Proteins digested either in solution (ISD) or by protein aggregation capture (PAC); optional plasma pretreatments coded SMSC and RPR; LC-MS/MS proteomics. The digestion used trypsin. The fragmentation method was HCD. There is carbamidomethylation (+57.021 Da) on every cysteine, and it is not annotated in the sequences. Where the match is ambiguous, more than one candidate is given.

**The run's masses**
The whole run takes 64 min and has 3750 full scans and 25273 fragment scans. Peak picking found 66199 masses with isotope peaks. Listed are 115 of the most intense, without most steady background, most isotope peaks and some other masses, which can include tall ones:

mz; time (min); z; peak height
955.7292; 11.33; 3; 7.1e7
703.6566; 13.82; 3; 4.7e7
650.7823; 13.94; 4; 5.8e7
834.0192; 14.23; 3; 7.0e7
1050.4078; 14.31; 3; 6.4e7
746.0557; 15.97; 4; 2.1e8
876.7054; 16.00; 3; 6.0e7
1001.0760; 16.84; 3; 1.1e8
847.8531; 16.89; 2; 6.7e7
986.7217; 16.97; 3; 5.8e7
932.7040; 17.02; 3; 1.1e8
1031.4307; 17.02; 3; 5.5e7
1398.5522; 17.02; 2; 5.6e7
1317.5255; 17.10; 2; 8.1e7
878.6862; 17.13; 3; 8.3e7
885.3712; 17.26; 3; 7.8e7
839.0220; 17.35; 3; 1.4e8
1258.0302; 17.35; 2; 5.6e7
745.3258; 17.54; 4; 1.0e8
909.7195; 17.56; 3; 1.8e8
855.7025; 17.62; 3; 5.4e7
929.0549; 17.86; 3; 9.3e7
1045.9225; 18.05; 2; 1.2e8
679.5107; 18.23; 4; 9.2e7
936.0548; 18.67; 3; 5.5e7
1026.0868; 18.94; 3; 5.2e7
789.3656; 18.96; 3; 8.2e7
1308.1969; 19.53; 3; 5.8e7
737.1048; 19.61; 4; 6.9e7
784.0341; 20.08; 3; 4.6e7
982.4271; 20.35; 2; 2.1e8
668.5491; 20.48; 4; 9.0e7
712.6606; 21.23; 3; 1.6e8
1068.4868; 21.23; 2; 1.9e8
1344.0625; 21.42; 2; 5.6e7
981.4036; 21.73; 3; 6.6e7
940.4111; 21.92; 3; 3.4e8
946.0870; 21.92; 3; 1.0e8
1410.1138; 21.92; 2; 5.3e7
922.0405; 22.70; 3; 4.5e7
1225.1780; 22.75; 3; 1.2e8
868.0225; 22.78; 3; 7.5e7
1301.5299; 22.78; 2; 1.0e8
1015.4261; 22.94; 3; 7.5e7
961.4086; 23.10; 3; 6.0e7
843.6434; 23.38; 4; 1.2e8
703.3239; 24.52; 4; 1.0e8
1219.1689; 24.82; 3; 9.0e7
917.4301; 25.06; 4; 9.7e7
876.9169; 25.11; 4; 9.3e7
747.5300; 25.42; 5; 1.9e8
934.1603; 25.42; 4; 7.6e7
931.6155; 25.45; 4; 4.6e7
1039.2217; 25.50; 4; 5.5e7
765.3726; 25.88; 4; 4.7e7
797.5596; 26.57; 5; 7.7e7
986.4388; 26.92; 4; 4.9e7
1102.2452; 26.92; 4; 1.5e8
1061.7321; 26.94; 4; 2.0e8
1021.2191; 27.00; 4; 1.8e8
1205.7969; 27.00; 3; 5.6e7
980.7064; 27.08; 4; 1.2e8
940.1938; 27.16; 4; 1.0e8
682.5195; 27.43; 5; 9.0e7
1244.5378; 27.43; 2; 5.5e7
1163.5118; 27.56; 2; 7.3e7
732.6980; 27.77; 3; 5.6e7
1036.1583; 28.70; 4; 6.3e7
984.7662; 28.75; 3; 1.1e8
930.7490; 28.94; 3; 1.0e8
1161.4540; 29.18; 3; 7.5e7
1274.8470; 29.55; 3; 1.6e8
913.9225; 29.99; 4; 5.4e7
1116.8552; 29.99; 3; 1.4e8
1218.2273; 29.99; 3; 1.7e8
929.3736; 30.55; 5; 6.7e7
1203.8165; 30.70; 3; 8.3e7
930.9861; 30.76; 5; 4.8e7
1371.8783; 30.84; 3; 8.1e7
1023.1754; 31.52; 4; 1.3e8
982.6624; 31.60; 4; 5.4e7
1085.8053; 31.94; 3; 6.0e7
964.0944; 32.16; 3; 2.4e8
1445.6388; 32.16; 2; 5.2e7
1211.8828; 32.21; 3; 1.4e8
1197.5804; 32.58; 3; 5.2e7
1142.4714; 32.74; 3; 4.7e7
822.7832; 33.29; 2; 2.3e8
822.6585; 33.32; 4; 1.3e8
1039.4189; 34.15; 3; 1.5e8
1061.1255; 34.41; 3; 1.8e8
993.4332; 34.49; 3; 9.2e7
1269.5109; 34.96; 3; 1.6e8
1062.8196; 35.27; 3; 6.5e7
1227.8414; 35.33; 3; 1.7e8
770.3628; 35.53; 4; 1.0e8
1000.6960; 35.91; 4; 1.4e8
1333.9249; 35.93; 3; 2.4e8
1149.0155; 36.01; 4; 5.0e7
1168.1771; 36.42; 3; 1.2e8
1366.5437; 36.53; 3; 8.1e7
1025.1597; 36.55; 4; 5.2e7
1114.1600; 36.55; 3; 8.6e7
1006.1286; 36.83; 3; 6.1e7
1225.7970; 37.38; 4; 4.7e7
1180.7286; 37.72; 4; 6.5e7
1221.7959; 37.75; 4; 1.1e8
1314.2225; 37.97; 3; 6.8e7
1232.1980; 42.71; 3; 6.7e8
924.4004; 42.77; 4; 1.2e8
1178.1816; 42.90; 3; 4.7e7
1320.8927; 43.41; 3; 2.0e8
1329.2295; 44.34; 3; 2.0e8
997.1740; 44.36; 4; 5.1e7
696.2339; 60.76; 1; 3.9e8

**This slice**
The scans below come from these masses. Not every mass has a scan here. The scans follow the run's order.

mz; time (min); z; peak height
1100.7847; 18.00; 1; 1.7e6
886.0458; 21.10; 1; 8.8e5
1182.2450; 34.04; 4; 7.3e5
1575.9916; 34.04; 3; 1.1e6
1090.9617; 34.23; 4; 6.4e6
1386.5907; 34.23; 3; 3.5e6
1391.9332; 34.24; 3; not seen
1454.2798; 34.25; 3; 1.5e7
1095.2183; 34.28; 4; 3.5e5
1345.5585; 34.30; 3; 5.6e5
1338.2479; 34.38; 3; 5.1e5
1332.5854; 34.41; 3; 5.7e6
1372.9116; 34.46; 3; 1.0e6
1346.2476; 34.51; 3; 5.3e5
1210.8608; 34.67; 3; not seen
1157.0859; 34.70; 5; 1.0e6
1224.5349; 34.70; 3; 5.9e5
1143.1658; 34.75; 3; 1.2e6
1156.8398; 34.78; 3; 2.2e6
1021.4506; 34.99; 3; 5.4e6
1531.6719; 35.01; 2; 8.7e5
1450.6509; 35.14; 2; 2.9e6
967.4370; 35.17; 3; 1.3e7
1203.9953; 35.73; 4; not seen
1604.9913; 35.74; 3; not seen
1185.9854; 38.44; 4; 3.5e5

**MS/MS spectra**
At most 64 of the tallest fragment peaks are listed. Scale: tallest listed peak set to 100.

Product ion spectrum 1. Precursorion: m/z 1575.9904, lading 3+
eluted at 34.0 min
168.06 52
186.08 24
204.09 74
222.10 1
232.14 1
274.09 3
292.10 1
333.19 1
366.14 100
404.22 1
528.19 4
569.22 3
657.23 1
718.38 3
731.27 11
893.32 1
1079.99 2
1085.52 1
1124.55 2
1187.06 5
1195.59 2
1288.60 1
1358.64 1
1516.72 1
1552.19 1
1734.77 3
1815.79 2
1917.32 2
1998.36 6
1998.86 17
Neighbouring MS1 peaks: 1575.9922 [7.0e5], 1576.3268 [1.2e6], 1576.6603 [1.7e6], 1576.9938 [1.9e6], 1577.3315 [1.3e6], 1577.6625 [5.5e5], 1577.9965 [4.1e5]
Peak labels:
366.14  oxonium HexHexNAc
204.09  oxonium HexNAc
168.06  oxonium HexNAc-2H2O
186.08  oxonium HexNAc-H2O
1187.06  Y1++
528.19  oxonium Hex2HexNAc
718.38  y7
1195.59  y11
1124.55  y10
1288.60  Y2++
333.19  y3
232.14  y2
1358.64  y12
1516.72  y14
404.22  y4
1085.52  Y0++
Ranking: {"ITPNNNGTYACFVSNLATGR plus an N-glycan near 2556 Da; its composition is open": 0.90}

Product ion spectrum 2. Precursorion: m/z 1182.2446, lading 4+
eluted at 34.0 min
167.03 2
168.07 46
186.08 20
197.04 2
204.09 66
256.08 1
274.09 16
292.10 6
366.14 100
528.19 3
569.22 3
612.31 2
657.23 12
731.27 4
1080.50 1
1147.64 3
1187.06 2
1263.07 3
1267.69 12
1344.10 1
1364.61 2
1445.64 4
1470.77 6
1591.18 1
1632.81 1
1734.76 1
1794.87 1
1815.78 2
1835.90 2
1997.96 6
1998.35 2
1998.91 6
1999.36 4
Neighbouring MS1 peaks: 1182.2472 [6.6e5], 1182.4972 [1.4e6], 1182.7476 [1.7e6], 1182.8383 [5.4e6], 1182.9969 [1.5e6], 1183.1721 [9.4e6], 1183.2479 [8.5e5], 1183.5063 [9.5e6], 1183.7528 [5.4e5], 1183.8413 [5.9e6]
Peak labels: none
Ranking: no peptide assigned

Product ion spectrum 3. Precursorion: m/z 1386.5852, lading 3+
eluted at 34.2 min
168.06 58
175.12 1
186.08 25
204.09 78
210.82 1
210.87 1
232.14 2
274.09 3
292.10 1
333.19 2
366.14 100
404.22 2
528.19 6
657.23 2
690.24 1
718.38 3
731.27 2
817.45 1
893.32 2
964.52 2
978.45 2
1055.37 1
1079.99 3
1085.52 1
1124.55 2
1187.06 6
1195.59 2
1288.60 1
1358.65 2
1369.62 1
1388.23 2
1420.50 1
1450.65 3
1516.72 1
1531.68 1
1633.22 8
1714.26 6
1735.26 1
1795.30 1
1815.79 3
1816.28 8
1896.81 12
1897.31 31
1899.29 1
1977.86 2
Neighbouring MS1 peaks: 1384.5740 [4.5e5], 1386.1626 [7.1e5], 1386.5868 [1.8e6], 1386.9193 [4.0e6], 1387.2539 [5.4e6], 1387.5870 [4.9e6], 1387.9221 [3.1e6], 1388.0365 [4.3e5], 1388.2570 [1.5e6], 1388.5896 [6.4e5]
Peak labels:
366.14  oxonium HexHexNAc
204.09  oxonium HexNAc
168.06  oxonium HexNAc-2H2O
186.08  oxonium HexNAc-H2O
528.19  oxonium Hex2HexNAc
1187.06  Y1++
718.38  y7
1450.65  Y4++
1195.59  y11
1124.55  y10
1358.65  y12
404.22  y4
232.14  y2
978.45  y18++
333.19  y3
964.52  y9
1516.72  y14
1288.60  Y2++
1369.62  Y3++
817.45  y8
1085.52  Y0++
1531.68  Y5++
175.12  y1
Ranking: {"ITPNNNGTYACFVSNLATGR carrying about 1988 Da of N-glycan of unsettled composition": 0.90}

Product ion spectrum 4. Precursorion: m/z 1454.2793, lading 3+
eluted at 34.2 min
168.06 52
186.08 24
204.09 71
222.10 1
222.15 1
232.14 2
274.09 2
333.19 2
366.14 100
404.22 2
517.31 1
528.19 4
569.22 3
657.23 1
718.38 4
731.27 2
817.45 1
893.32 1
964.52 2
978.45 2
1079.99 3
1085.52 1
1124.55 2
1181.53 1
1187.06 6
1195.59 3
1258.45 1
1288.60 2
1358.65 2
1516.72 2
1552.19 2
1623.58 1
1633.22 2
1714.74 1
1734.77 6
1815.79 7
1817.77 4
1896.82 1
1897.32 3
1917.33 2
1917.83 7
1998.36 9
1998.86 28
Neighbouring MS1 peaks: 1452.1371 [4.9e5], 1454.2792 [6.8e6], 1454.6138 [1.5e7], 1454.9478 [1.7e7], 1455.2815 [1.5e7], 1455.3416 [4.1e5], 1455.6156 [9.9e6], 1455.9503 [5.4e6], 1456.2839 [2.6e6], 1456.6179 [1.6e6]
Peak labels:
366.14  oxonium HexHexNAc
204.09  oxonium HexNAc
168.06  oxonium HexNAc-2H2O
186.08  oxonium HexNAc-H2O
1187.06  Y1++
528.19  oxonium Hex2HexNAc
718.38  y7
1195.59  y11
1124.55  y10
1288.60  Y2++
1358.65  y12
404.22  y4
978.45  y18++
333.19  y3
964.52  y9
232.14  y2
1516.72  y14
1085.52  Y0++
817.45  y8
517.31  y5
Ranking: {"ITPNNN[Glycan:HexNAc6Hex6]GTYACFVSNLATGR": 0.90}

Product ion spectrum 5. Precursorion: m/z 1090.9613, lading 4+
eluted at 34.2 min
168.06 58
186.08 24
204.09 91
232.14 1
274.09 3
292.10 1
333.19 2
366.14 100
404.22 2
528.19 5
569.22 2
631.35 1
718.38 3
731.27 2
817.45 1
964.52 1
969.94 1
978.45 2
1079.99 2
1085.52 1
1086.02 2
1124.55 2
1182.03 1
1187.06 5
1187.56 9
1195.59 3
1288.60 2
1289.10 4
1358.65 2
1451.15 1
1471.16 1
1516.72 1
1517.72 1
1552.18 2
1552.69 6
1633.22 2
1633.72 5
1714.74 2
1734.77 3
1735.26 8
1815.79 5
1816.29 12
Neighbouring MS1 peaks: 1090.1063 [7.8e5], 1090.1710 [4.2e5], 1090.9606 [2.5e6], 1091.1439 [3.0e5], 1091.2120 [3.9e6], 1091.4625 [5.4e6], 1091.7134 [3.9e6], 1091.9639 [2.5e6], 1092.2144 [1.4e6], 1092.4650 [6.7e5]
Peak labels:
366.14  oxonium HexHexNAc
204.09  oxonium HexNAc
168.06  oxonium HexNAc-2H2O
186.08  oxonium HexNAc-H2O
1187.56  Y1++ isotope
1187.06  Y1++
528.19  oxonium Hex2HexNAc
1289.10  Y2++ isotope
718.38  y7
1195.59  y11
1086.02  Y0++ isotope
404.22  y4
1288.60  Y2++
333.19  y3
1124.55  y10
1358.65  y12
978.45  y18++
232.14  y2
817.45  y8
964.52  y9
1517.72  y14 isotope
969.94  y18-NH3++
1516.72  y14
1085.52  Y0++
631.35  y6
Ranking: {"ITPNNNGTYACFVSNLATGR, glycosylated (about 2191 Da of glycan, composition uncertain)": 0.90}

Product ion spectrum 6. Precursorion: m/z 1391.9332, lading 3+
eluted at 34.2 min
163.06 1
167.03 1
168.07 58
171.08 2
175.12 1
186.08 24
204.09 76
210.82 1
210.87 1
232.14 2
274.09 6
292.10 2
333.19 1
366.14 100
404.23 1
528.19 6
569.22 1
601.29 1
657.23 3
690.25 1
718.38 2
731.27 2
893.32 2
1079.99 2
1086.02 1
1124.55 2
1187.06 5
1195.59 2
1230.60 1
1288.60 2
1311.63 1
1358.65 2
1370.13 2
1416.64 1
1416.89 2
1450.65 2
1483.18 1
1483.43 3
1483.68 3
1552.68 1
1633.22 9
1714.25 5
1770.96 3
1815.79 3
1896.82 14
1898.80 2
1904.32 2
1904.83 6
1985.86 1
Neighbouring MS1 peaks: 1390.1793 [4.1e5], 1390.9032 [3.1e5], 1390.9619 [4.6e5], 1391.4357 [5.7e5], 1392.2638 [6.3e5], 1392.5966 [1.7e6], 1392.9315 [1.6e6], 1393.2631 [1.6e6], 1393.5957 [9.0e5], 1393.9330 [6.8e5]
Peak labels:
366.14  oxonium HexHexNAc
204.09  oxonium HexNAc
168.07  oxonium HexNAc-2H2O
186.08  oxonium HexNAc-H2O
274.09  oxonium NeuAc-H2O
528.19  oxonium Hex2HexNAc
1187.06  Y1++
657.23  oxonium HexHexNAcNeuAc
292.10  oxonium NeuAc
718.38  y7
1450.65  Y4++
1195.59  y11
232.14  y2
1124.55  y10
1288.60  Y2++
1358.65  y12
333.19  y3
404.23  y4
175.12  y1
Ranking: {"ITPNNNGTYACFVSNLATGR carrying about 2003 Da of N-glycan of unsettled composition, taking the precursor as the M+1 isotope peak": 0.90}

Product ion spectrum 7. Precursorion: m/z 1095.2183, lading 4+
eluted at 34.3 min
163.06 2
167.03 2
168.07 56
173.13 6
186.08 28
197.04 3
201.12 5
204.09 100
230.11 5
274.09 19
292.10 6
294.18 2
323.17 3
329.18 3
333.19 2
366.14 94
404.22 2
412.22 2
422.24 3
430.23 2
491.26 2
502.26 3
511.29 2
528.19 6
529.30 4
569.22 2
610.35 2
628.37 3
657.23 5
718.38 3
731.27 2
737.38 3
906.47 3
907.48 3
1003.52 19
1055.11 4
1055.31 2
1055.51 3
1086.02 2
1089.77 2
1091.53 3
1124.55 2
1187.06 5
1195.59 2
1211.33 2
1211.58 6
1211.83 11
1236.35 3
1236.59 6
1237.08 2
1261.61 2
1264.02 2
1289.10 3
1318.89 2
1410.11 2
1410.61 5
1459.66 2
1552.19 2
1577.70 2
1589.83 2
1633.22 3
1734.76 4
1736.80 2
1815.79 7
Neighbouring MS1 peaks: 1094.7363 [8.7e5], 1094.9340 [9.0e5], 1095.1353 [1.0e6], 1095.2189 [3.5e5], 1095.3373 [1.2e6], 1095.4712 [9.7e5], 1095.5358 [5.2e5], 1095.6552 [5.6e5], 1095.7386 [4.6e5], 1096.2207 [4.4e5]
Peak labels: none
Ranking: no reliable match

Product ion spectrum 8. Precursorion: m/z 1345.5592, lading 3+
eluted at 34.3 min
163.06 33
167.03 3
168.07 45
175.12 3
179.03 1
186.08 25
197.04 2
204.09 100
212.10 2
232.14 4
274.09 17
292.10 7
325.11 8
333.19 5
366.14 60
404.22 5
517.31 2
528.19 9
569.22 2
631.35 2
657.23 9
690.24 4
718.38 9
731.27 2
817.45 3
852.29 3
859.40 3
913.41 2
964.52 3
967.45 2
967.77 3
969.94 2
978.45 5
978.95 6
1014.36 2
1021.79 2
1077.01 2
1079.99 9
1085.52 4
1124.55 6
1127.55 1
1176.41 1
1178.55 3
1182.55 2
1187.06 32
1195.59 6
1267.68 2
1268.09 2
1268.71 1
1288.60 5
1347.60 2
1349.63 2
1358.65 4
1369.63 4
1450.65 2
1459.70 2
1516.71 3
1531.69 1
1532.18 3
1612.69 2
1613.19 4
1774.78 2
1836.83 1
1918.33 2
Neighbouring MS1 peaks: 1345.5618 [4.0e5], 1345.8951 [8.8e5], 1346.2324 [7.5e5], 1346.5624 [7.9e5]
Peak labels:
204.09  oxonium HexNAc
366.14  oxonium HexHexNAc
168.07  oxonium HexNAc-2H2O
1187.06  Y1++
186.08  oxonium HexNAc-H2O
528.19  oxonium Hex2HexNAc
718.38  y7
978.95  y18++ isotope
1124.55  y10
1195.59  y11
333.19  y3
1288.60  Y2++
404.22  y4
978.45  y18++
1358.65  y12
232.14  y2
1369.63  Y3++
1085.52  Y0++
817.45  y8
964.52  y9
1516.71  y14
1178.55  y11-NH3
175.12  y1
859.40  Y2+++
1450.65  Y4++
913.41  Y3+++
631.35  y6
212.10  int(PN)
969.94  y18-NH3++
517.31  y5
1459.70  y13
Ranking: {"ITPNNNGTYACFVSNLATGR with an N-glycan of about 1865 Da, composition not settled": 0.90}

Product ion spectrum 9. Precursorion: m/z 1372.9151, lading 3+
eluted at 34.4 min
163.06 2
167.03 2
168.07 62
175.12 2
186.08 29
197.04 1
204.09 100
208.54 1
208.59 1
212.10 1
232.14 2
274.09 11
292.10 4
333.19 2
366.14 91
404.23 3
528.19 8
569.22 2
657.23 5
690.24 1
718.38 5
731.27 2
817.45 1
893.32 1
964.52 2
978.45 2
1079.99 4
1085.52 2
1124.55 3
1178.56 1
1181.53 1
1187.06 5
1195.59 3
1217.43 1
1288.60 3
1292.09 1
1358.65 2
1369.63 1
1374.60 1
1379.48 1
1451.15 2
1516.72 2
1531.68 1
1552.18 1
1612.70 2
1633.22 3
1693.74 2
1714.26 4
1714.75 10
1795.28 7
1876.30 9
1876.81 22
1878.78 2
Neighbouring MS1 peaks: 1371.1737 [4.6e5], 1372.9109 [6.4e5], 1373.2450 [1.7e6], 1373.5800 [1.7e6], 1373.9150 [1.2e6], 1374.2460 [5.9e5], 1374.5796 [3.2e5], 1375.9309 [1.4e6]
Peak labels:
204.09  oxonium HexNAc
366.14  oxonium HexHexNAc
168.07  oxonium HexNAc-2H2O
186.08  oxonium HexNAc-H2O
528.19  oxonium Hex2HexNAc
1187.06  Y1++
718.38  y7
1195.59  y11
1124.55  y10
1288.60  Y2++
404.23  y4
1358.65  y12
333.19  y3
1516.72  y14
978.45  y18++
175.12  y1
1085.52  Y0++
232.14  y2
964.52  y9
212.10  int(PN)
817.45  y8
1531.68  Y5++
1178.56  y11-NH3
1369.63  Y3++
Ranking: {"ITPNNNGTYACFVSNLATGR with an N-glycan of about 1947 Da, composition not settled": 0.90}

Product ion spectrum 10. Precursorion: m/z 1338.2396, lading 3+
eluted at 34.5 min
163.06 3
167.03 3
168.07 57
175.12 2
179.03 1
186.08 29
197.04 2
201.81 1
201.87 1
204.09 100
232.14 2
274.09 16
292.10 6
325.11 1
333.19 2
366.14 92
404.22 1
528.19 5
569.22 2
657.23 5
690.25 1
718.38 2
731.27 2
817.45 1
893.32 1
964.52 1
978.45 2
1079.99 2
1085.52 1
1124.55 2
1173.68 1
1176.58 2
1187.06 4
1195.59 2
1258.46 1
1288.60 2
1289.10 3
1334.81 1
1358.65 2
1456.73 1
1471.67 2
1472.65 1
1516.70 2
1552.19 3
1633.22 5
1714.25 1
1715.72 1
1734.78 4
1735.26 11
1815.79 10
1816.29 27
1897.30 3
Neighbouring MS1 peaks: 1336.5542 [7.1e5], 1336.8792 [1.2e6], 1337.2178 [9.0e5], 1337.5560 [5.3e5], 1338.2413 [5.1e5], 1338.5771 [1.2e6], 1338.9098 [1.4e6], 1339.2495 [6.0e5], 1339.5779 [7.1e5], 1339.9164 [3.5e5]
Peak labels:
204.09  oxonium HexNAc
366.14  oxonium HexHexNAc
168.07  oxonium HexNAc-2H2O
186.08  oxonium HexNAc-H2O
274.09  oxonium NeuAc-H2O
292.10  oxonium NeuAc
657.23  oxonium HexHexNAcNeuAc
528.19  oxonium Hex2HexNAc
1187.06  Y1++
1289.10  Y2++ isotope
718.38  y7
1124.55  y10
978.45  y18++
175.12  y1
1195.59  y11
232.14  y2
1516.70  y14
1358.65  y12
1288.60  Y2++
333.19  y3
404.22  y4
964.52  y9
1085.52  Y0++
817.45  y8
Ranking: {"ITPNNNGTYACFVSNLATGR carrying about 1841 Da of N-glycan of unsettled composition, taking the precursor as the M+2 isotope peak": 0.90}

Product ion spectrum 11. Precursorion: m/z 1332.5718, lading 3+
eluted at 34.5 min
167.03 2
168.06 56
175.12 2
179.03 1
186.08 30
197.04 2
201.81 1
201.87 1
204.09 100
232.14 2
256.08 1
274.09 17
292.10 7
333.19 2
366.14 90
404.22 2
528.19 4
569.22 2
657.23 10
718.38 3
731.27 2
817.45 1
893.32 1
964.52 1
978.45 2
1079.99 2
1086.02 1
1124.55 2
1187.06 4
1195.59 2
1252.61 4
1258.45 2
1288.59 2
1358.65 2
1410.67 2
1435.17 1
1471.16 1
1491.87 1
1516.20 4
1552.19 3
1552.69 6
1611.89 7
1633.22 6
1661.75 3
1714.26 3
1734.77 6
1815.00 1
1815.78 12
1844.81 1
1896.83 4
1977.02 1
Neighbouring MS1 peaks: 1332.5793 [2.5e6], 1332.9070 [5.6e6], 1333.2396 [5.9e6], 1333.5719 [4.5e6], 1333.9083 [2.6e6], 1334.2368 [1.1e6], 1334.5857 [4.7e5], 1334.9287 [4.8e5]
Peak labels:
204.09  oxonium HexNAc
366.14  oxonium HexHexNAc
168.06  oxonium HexNAc-2H2O
186.08  oxonium HexNAc-H2O
528.19  oxonium Hex2HexNAc
1187.06  Y1++
718.38  y7
1195.59  y11
1124.55  y10
1288.59  Y2++
978.45  y18++
1358.65  y12
175.12  y1
404.22  y4
333.19  y3
232.14  y2
964.52  y9
817.45  y8
Ranking: {"ITPNNNGTYACFVSNLATGR plus an N-glycan near 1826 Da; its composition is open": 0.90}

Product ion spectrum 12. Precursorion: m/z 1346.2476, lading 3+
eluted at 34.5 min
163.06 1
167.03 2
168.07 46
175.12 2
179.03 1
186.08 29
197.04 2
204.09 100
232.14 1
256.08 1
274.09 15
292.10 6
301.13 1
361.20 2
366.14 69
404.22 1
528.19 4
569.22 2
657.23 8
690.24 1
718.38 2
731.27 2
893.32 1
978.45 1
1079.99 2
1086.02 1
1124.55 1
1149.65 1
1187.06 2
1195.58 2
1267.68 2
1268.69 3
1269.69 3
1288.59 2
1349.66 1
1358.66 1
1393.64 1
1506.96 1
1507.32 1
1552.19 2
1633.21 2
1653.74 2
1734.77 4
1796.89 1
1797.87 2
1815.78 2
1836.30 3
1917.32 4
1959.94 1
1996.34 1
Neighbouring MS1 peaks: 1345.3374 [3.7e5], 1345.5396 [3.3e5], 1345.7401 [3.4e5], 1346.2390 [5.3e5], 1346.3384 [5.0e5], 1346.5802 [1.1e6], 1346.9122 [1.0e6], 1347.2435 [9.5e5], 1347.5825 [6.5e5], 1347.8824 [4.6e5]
Peak labels:
204.09  oxonium HexNAc
366.14  oxonium HexHexNAc
168.07  oxonium HexNAc-2H2O
186.08  oxonium HexNAc-H2O
528.19  oxonium Hex2HexNAc
1187.06  Y1++
175.12  y1
1653.74  b15
1288.59  Y2++
718.38  y7
1195.58  y11
978.45  y18++
404.22  y4
1358.66  y12
232.14  y2
1124.55  y10
Ranking: {"ITPNNNGTYACFVSNLATGR with an N-glycan of about 1867 Da, composition not settled": 0.90}

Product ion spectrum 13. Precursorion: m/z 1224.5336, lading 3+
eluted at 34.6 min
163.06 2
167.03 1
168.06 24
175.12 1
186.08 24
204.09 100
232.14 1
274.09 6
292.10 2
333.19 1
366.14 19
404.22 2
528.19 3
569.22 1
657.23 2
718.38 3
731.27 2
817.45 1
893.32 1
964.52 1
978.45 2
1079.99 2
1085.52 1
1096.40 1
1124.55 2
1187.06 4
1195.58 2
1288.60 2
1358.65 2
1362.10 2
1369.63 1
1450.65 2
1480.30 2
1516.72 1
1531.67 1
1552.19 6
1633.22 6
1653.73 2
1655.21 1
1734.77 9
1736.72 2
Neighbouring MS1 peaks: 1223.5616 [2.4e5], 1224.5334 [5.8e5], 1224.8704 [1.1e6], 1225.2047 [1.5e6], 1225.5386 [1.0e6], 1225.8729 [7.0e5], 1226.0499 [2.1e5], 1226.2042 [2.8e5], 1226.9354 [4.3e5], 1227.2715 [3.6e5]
Peak labels:
204.09  oxonium HexNAc
186.08  oxonium HexNAc-H2O
168.06  oxonium HexNAc-2H2O
366.14  oxonium HexHexNAc
1187.06  Y1++
528.19  oxonium Hex2HexNAc
718.38  y7
1195.58  y11
1653.73  b15
1124.55  y10
404.22  y4
1450.65  Y4++
1358.65  y12
1288.60  Y2++
978.45  y18++
175.12  y1
1531.67  Y5++
232.14  y2
1516.72  y14
1369.63  Y3++
333.19  y3
964.52  y9
817.45  y8
1085.52  Y0++
Ranking: {"ITPNNNGTYACFVSNLATGR, glycosylated (about 1502 Da of glycan, composition uncertain)": 0.90}

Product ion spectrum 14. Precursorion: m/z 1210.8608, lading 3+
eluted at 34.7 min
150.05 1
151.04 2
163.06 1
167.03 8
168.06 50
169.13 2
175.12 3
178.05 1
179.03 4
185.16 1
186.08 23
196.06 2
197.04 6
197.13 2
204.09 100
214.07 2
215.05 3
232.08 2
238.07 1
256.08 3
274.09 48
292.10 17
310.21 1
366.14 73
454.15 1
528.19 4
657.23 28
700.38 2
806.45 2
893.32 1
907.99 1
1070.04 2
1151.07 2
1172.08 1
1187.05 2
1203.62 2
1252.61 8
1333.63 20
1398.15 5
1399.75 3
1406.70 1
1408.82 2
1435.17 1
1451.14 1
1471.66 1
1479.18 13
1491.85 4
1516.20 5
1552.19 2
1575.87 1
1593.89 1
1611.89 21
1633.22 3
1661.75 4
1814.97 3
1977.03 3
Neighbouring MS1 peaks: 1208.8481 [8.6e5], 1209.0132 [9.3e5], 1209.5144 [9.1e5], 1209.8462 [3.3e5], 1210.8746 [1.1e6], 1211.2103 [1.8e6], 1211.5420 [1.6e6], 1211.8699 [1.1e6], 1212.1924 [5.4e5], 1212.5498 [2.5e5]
Peak labels: none
Ranking: unidentified

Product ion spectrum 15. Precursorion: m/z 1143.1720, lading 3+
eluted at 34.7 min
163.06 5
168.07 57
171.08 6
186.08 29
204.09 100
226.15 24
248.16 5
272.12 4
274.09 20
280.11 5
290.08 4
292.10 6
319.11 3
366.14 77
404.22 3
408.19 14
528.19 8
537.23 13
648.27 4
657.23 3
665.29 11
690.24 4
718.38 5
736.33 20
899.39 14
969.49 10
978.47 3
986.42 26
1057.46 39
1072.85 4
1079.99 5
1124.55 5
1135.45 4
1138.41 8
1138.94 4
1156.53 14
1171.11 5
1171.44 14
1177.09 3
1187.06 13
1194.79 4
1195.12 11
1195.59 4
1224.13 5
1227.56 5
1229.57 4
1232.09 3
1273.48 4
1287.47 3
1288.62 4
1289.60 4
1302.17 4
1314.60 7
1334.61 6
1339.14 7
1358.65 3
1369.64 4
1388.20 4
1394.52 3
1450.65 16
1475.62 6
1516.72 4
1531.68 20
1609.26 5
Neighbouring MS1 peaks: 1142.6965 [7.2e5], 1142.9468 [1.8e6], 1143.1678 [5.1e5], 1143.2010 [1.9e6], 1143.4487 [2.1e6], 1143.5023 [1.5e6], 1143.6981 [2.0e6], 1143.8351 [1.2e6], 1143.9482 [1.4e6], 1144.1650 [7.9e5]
Peak labels:
204.09  oxonium HexNAc
366.14  oxonium HexHexNAc
168.07  oxonium HexNAc-2H2O
186.08  oxonium HexNAc-H2O
1531.68  Y5++
1450.65  Y4++
1187.06  Y1++
528.19  oxonium Hex2HexNAc
718.38  y7
1124.55  y10
1369.64  Y3++
1195.59  y11
1516.72  y14
404.22  y4
1358.65  y12
Ranking: {"ITPNNNGTYACFVSNLATGR carrying about 1257 Da of N-glycan of unsettled composition": 0.90}

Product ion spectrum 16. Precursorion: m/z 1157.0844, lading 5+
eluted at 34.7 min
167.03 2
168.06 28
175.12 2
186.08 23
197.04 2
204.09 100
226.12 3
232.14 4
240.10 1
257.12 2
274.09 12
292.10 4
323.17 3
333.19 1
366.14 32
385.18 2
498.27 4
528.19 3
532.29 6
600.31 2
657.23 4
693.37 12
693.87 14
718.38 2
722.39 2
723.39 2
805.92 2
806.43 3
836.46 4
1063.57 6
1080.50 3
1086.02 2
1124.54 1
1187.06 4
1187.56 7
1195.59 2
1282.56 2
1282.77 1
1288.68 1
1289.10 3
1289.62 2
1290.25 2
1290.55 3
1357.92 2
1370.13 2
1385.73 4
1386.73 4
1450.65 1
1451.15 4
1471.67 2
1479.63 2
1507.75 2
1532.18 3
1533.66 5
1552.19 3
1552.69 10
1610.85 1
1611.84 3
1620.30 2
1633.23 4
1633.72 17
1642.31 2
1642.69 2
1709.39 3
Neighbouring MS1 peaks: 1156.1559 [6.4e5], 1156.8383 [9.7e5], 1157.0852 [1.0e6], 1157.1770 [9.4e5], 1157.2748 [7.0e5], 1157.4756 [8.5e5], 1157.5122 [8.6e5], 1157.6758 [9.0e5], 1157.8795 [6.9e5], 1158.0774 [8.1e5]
Peak labels:
204.09  oxonium HexNAc
366.14  oxonium HexHexNAc
168.06  oxonium HexNAc-2H2O
186.08  oxonium HexNAc-H2O
274.09  oxonium NeuAc-H2O
1187.56  Y1++ isotope
1451.15  Y4++ isotope
232.14  y2
657.23  oxonium HexHexNAcNeuAc
292.10  oxonium NeuAc
1187.06  Y1++
528.19  oxonium Hex2HexNAc
718.38  y7
175.12  y1
1195.59  y11
1124.54  y10
333.19  y3
1450.65  Y4++
Ranking: {"ITPNNNGTYACFVSNLATGR, glycosylated (about 3609 Da of glycan, composition uncertain), taking the precursor as the M+2 isotope peak": 0.90}

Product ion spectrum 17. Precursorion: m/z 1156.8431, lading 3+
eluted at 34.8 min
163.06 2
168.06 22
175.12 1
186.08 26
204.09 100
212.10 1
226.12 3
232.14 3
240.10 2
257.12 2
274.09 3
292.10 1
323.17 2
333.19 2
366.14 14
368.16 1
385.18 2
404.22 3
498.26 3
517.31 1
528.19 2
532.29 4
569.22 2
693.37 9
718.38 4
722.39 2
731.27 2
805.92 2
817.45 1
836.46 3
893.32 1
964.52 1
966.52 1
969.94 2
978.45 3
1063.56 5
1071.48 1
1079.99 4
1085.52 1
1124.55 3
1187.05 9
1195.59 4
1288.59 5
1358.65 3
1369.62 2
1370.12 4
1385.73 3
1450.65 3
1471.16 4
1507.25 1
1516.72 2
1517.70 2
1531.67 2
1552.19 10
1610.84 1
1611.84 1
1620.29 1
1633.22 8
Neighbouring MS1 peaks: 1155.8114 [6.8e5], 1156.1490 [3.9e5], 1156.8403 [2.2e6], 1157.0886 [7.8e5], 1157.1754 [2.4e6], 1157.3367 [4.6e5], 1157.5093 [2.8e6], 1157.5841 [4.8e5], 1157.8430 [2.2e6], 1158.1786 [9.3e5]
Peak labels:
204.09  oxonium HexNAc
186.08  oxonium HexNAc-H2O
168.06  oxonium HexNAc-2H2O
366.14  oxonium HexHexNAc
1187.05  Y1++
1288.59  Y2++
718.38  y7
1195.59  y11
1370.12  Y3++ isotope
1450.65  Y4++
978.45  y18++
1124.55  y10
1358.65  y12
404.22  y4
232.14  y2
333.19  y3
528.19  oxonium Hex2HexNAc
1516.72  y14
1531.67  Y5++
969.94  y18-NH3++
1369.62  Y3++
212.10  int(PN)
964.52  y9
175.12  y1
817.45  y8
517.31  y5
1085.52  Y0++
Ranking: {"ITPNNNGTYACFVSNLATGR plus an N-glycan near 1298 Da; its composition is open": 0.90}

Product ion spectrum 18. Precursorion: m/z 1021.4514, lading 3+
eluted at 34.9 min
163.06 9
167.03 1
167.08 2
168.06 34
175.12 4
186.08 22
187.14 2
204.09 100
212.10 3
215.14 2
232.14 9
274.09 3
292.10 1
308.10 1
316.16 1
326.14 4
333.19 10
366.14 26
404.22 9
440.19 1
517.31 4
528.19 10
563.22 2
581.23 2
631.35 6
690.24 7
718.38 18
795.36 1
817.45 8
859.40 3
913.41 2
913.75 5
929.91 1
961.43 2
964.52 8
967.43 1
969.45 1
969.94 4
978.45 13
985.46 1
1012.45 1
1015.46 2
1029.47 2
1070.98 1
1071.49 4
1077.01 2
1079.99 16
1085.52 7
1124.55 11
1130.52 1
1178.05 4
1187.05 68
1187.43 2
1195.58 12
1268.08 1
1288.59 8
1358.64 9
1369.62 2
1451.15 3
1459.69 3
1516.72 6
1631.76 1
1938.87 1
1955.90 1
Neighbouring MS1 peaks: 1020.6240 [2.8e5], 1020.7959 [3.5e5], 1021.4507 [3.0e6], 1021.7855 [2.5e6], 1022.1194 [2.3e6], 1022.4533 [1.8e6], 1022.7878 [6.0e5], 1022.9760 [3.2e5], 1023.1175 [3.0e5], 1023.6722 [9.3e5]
Peak labels:
204.09  oxonium HexNAc
1187.05  Y1++
168.06  oxonium HexNAc-2H2O
366.14  oxonium HexHexNAc
186.08  oxonium HexNAc-H2O
718.38  y7
978.45  y18++
1195.58  y11
1124.55  y10
528.19  oxonium Hex2HexNAc
333.19  y3
404.22  y4
1358.64  y12
232.14  y2
964.52  y9
817.45  y8
1288.59  Y2++
1085.52  Y0++
1516.72  y14
631.35  y6
913.75  Y3+++ isotope
175.12  y1
517.31  y5
969.94  y18-NH3++
326.14  int(PNN)
212.10  int(PN)
859.40  Y2+++
1459.69  y13
1029.47  b10-NH3
187.14  a2
913.41  Y3+++
1369.62  Y3++
215.14  b2
967.43  Y4+++
795.36  b8-NH3
1955.90  y18
440.19  int(PNNN)
316.16  y3-NH3
1938.87  b18
969.45  y18-H2O++
308.10  int(CF)
Ranking: {"ITPNNNGTYACFVSNLATGR plus an N-glycan near 892 Da; its composition is open": 0.90}

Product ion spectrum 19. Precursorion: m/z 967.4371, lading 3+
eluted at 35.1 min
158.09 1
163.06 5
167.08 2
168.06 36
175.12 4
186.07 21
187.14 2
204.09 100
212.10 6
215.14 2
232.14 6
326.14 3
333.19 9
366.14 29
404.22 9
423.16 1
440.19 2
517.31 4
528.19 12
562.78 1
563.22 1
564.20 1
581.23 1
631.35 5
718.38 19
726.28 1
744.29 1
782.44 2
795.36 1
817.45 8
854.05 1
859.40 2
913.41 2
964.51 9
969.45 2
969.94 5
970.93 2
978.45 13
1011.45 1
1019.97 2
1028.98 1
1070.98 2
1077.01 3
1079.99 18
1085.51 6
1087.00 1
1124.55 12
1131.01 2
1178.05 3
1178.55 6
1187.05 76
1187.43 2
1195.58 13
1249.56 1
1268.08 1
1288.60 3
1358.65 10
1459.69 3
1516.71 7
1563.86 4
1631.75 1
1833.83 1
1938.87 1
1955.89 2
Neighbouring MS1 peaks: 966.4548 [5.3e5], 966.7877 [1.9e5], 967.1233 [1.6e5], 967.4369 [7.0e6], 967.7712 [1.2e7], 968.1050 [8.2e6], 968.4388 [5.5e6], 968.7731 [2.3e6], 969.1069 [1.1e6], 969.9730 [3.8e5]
Peak labels:
204.09  oxonium HexNAc
1187.05  Y1++
168.06  oxonium HexNAc-2H2O
366.14  oxonium HexHexNAc
186.07  oxonium HexNAc-H2O
718.38  y7
1195.58  y11
978.45  y18++
1124.55  y10
528.19  oxonium Hex2HexNAc
1358.65  y12
964.51  y9
404.22  y4
333.19  y3
817.45  y8
1516.71  y14
1178.55  y11-NH3
1085.51  Y0++
232.14  y2
212.10  int(PN)
969.94  y18-NH3++
631.35  y6
175.12  y1
517.31  y5
1459.69  y13
1288.60  Y2++
326.14  int(PNN)
913.41  Y3+++
859.40  Y2+++
440.19  int(PNNN)
187.14  a2
969.45  y18-H2O++
215.14  b2
1019.97  y19-H2O++
1955.89  y18
1938.87  b18
158.09  y1-NH3
795.36  b8-NH3
1028.98  y19++
562.78  y10++
Ranking: {"ITPNNN[Glycan:HexNAc2Hex2]GTYACFVSNLATGR": 0.90}

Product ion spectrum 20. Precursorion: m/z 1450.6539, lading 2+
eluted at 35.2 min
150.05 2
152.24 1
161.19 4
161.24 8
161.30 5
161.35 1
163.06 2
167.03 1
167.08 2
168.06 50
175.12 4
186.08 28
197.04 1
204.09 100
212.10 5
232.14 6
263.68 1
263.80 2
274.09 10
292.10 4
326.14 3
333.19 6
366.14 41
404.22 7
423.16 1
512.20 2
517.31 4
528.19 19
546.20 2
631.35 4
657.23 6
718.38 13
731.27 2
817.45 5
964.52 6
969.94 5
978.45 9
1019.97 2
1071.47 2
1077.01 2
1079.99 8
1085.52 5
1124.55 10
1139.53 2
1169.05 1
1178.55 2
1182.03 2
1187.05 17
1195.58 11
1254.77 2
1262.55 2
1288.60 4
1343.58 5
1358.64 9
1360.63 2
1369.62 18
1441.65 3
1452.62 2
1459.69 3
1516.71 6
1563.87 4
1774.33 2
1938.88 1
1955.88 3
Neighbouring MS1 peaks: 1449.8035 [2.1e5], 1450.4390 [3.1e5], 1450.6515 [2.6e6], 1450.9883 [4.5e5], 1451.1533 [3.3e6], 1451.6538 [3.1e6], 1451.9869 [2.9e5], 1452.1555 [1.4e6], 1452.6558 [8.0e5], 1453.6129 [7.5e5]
Peak labels:
204.09  oxonium HexNAc
168.06  oxonium HexNAc-2H2O
366.14  oxonium HexHexNAc
186.08  oxonium HexNAc-H2O
528.19  oxonium Hex2HexNAc
1369.62  Y3++
1187.05  Y1++
718.38  y7
1195.58  y11
1124.55  y10
978.45  y18++
1358.64  y12
404.22  y4
232.14  y2
333.19  y3
1516.71  y14
964.52  y9
212.10  int(PN)
969.94  y18-NH3++
1085.52  Y0++
817.45  y8
175.12  y1
1288.60  Y2++
517.31  y5
631.35  y6
1459.69  y13
326.14  int(PNN)
1955.88  y18
1178.55  y11-NH3
1019.97  y19-H2O++
1938.88  b18
Ranking: {"ITPNNNGTYACFVSNLATGR plus an N-glycan near 730 Da; its composition is open": 0.90}

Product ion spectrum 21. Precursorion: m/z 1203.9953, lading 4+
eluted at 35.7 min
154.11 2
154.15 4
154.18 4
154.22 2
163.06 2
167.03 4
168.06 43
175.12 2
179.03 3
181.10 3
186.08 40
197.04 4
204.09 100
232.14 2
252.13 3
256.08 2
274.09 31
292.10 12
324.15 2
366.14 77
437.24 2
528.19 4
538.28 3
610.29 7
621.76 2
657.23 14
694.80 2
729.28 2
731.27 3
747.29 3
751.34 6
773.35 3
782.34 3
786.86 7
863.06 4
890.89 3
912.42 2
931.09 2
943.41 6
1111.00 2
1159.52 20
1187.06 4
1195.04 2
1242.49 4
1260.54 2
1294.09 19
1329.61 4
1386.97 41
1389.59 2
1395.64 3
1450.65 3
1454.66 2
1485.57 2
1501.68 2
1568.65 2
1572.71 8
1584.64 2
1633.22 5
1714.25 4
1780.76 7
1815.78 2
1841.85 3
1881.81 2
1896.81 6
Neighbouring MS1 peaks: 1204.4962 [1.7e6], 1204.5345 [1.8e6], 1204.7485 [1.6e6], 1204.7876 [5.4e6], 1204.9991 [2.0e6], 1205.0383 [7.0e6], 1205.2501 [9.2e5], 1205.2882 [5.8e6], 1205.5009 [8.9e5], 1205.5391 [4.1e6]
Peak labels: none
Ranking: unassigned

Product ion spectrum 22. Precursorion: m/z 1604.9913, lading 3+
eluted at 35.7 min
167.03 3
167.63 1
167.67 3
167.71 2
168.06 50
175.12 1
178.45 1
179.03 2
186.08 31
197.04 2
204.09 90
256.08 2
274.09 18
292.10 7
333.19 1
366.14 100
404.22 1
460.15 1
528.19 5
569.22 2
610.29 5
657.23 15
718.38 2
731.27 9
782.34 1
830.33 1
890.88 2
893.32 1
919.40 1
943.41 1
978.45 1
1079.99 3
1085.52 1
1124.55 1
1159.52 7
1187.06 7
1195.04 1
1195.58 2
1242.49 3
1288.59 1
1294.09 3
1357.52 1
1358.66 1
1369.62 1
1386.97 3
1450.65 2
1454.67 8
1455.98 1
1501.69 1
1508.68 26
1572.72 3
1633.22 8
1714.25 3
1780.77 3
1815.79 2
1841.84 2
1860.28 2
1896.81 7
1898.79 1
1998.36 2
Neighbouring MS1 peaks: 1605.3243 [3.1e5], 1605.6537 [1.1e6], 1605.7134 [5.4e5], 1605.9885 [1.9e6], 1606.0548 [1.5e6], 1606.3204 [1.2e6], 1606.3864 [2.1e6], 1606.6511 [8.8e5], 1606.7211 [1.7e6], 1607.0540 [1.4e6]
Peak labels:
366.14  oxonium HexHexNAc
204.09  oxonium HexNAc
168.06  oxonium HexNAc-2H2O
186.08  oxonium HexNAc-H2O
274.09  oxonium NeuAc-H2O
657.23  oxonium HexHexNAcNeuAc
292.10  oxonium NeuAc
1187.06  Y1++
528.19  oxonium Hex2HexNAc
718.38  y7
1195.58  y11
1450.65  Y4++
1288.59  Y2++
175.12  y1
1124.55  y10
404.22  y4
1085.52  Y0++
333.19  y3
978.45  y18++
1369.62  Y3++
Ranking: {"ITPNNN[Glycan:HexNAc2Hex12NeuAc1]GTYACFVSNLATGR at M+1": 0.90}

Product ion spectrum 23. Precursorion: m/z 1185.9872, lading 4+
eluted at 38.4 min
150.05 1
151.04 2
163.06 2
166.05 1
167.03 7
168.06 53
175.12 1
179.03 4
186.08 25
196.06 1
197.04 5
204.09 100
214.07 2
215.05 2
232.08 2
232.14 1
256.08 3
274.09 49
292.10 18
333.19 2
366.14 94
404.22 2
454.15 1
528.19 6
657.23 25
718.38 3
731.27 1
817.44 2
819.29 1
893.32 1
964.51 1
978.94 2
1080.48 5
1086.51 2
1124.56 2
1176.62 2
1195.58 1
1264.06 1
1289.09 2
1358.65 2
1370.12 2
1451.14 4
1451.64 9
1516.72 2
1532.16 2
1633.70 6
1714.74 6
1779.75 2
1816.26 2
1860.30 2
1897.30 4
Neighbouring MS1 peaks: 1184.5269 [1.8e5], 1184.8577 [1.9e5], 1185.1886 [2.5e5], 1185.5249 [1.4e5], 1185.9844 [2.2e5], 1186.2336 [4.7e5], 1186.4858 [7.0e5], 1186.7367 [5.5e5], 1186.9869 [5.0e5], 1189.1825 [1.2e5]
Peak labels: none
Ranking: no confident match

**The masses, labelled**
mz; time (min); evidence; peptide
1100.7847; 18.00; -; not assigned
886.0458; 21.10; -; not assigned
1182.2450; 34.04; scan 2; not assigned
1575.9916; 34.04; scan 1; ITPNNNGTYACFVSNLATGR, glycosylated (about 2556 Da of glycan, composition uncertain)
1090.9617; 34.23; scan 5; ITPNNNGTYACFVSNLATGR plus an N-glycan near 2191 Da; its composition is open
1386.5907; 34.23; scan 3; ITPNNNGTYACFVSNLATGR plus an N-glycan near 1988 Da; its composition is open
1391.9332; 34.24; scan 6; ITPNNNGTYACFVSNLATGR, glycosylated (about 2003 Da of glycan, composition uncertain), taking the precursor as the M+1 isotope peak
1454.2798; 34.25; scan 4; ITPNNN[Glycan:HexNAc6Hex6]GTYACFVSNLATGR
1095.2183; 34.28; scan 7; not assigned
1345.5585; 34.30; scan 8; ITPNNNGTYACFVSNLATGR plus an N-glycan near 1865 Da; its composition is open
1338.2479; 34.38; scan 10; ITPNNNGTYACFVSNLATGR with an N-glycan of about 1841 Da, composition not settled, taking the precursor as the M+2 isotope peak
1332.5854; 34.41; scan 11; ITPNNNGTYACFVSNLATGR plus an N-glycan near 1826 Da; its composition is open
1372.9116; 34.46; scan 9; ITPNNNGTYACFVSNLATGR, glycosylated (about 1947 Da of glycan, composition uncertain)
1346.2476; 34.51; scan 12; ITPNNNGTYACFVSNLATGR plus an N-glycan near 1867 Da; its composition is open
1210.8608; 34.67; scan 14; not assigned
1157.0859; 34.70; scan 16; ITPNNNGTYACFVSNLATGR, glycosylated (about 3609 Da of glycan, composition uncertain), taking the precursor as the M+2 isotope peak
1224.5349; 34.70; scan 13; ITPNNNGTYACFVSNLATGR carrying about 1502 Da of N-glycan of unsettled composition
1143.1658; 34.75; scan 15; ITPNNNGTYACFVSNLATGR, glycosylated (about 1257 Da of glycan, composition uncertain)
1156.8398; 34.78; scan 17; ITPNNNGTYACFVSNLATGR with an N-glycan of about 1298 Da, composition not settled
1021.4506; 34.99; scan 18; ITPNNNGTYACFVSNLATGR with an N-glycan of about 892 Da, composition not settled
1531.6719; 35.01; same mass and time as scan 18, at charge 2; ITPNNNGTYACFVSNLATGR with an N-glycan of about 892 Da, composition not settled
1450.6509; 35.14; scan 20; ITPNNNGTYACFVSNLATGR carrying about 730 Da of N-glycan of unsettled composition
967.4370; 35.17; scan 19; ITPNNN[Glycan:HexNAc2Hex2]GTYACFVSNLATGR
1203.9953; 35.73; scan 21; not assigned
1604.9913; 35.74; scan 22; ITPNNN[Glycan:HexNAc2Hex12NeuAc1]GTYACFVSNLATGR at M+1
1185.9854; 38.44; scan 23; not assigned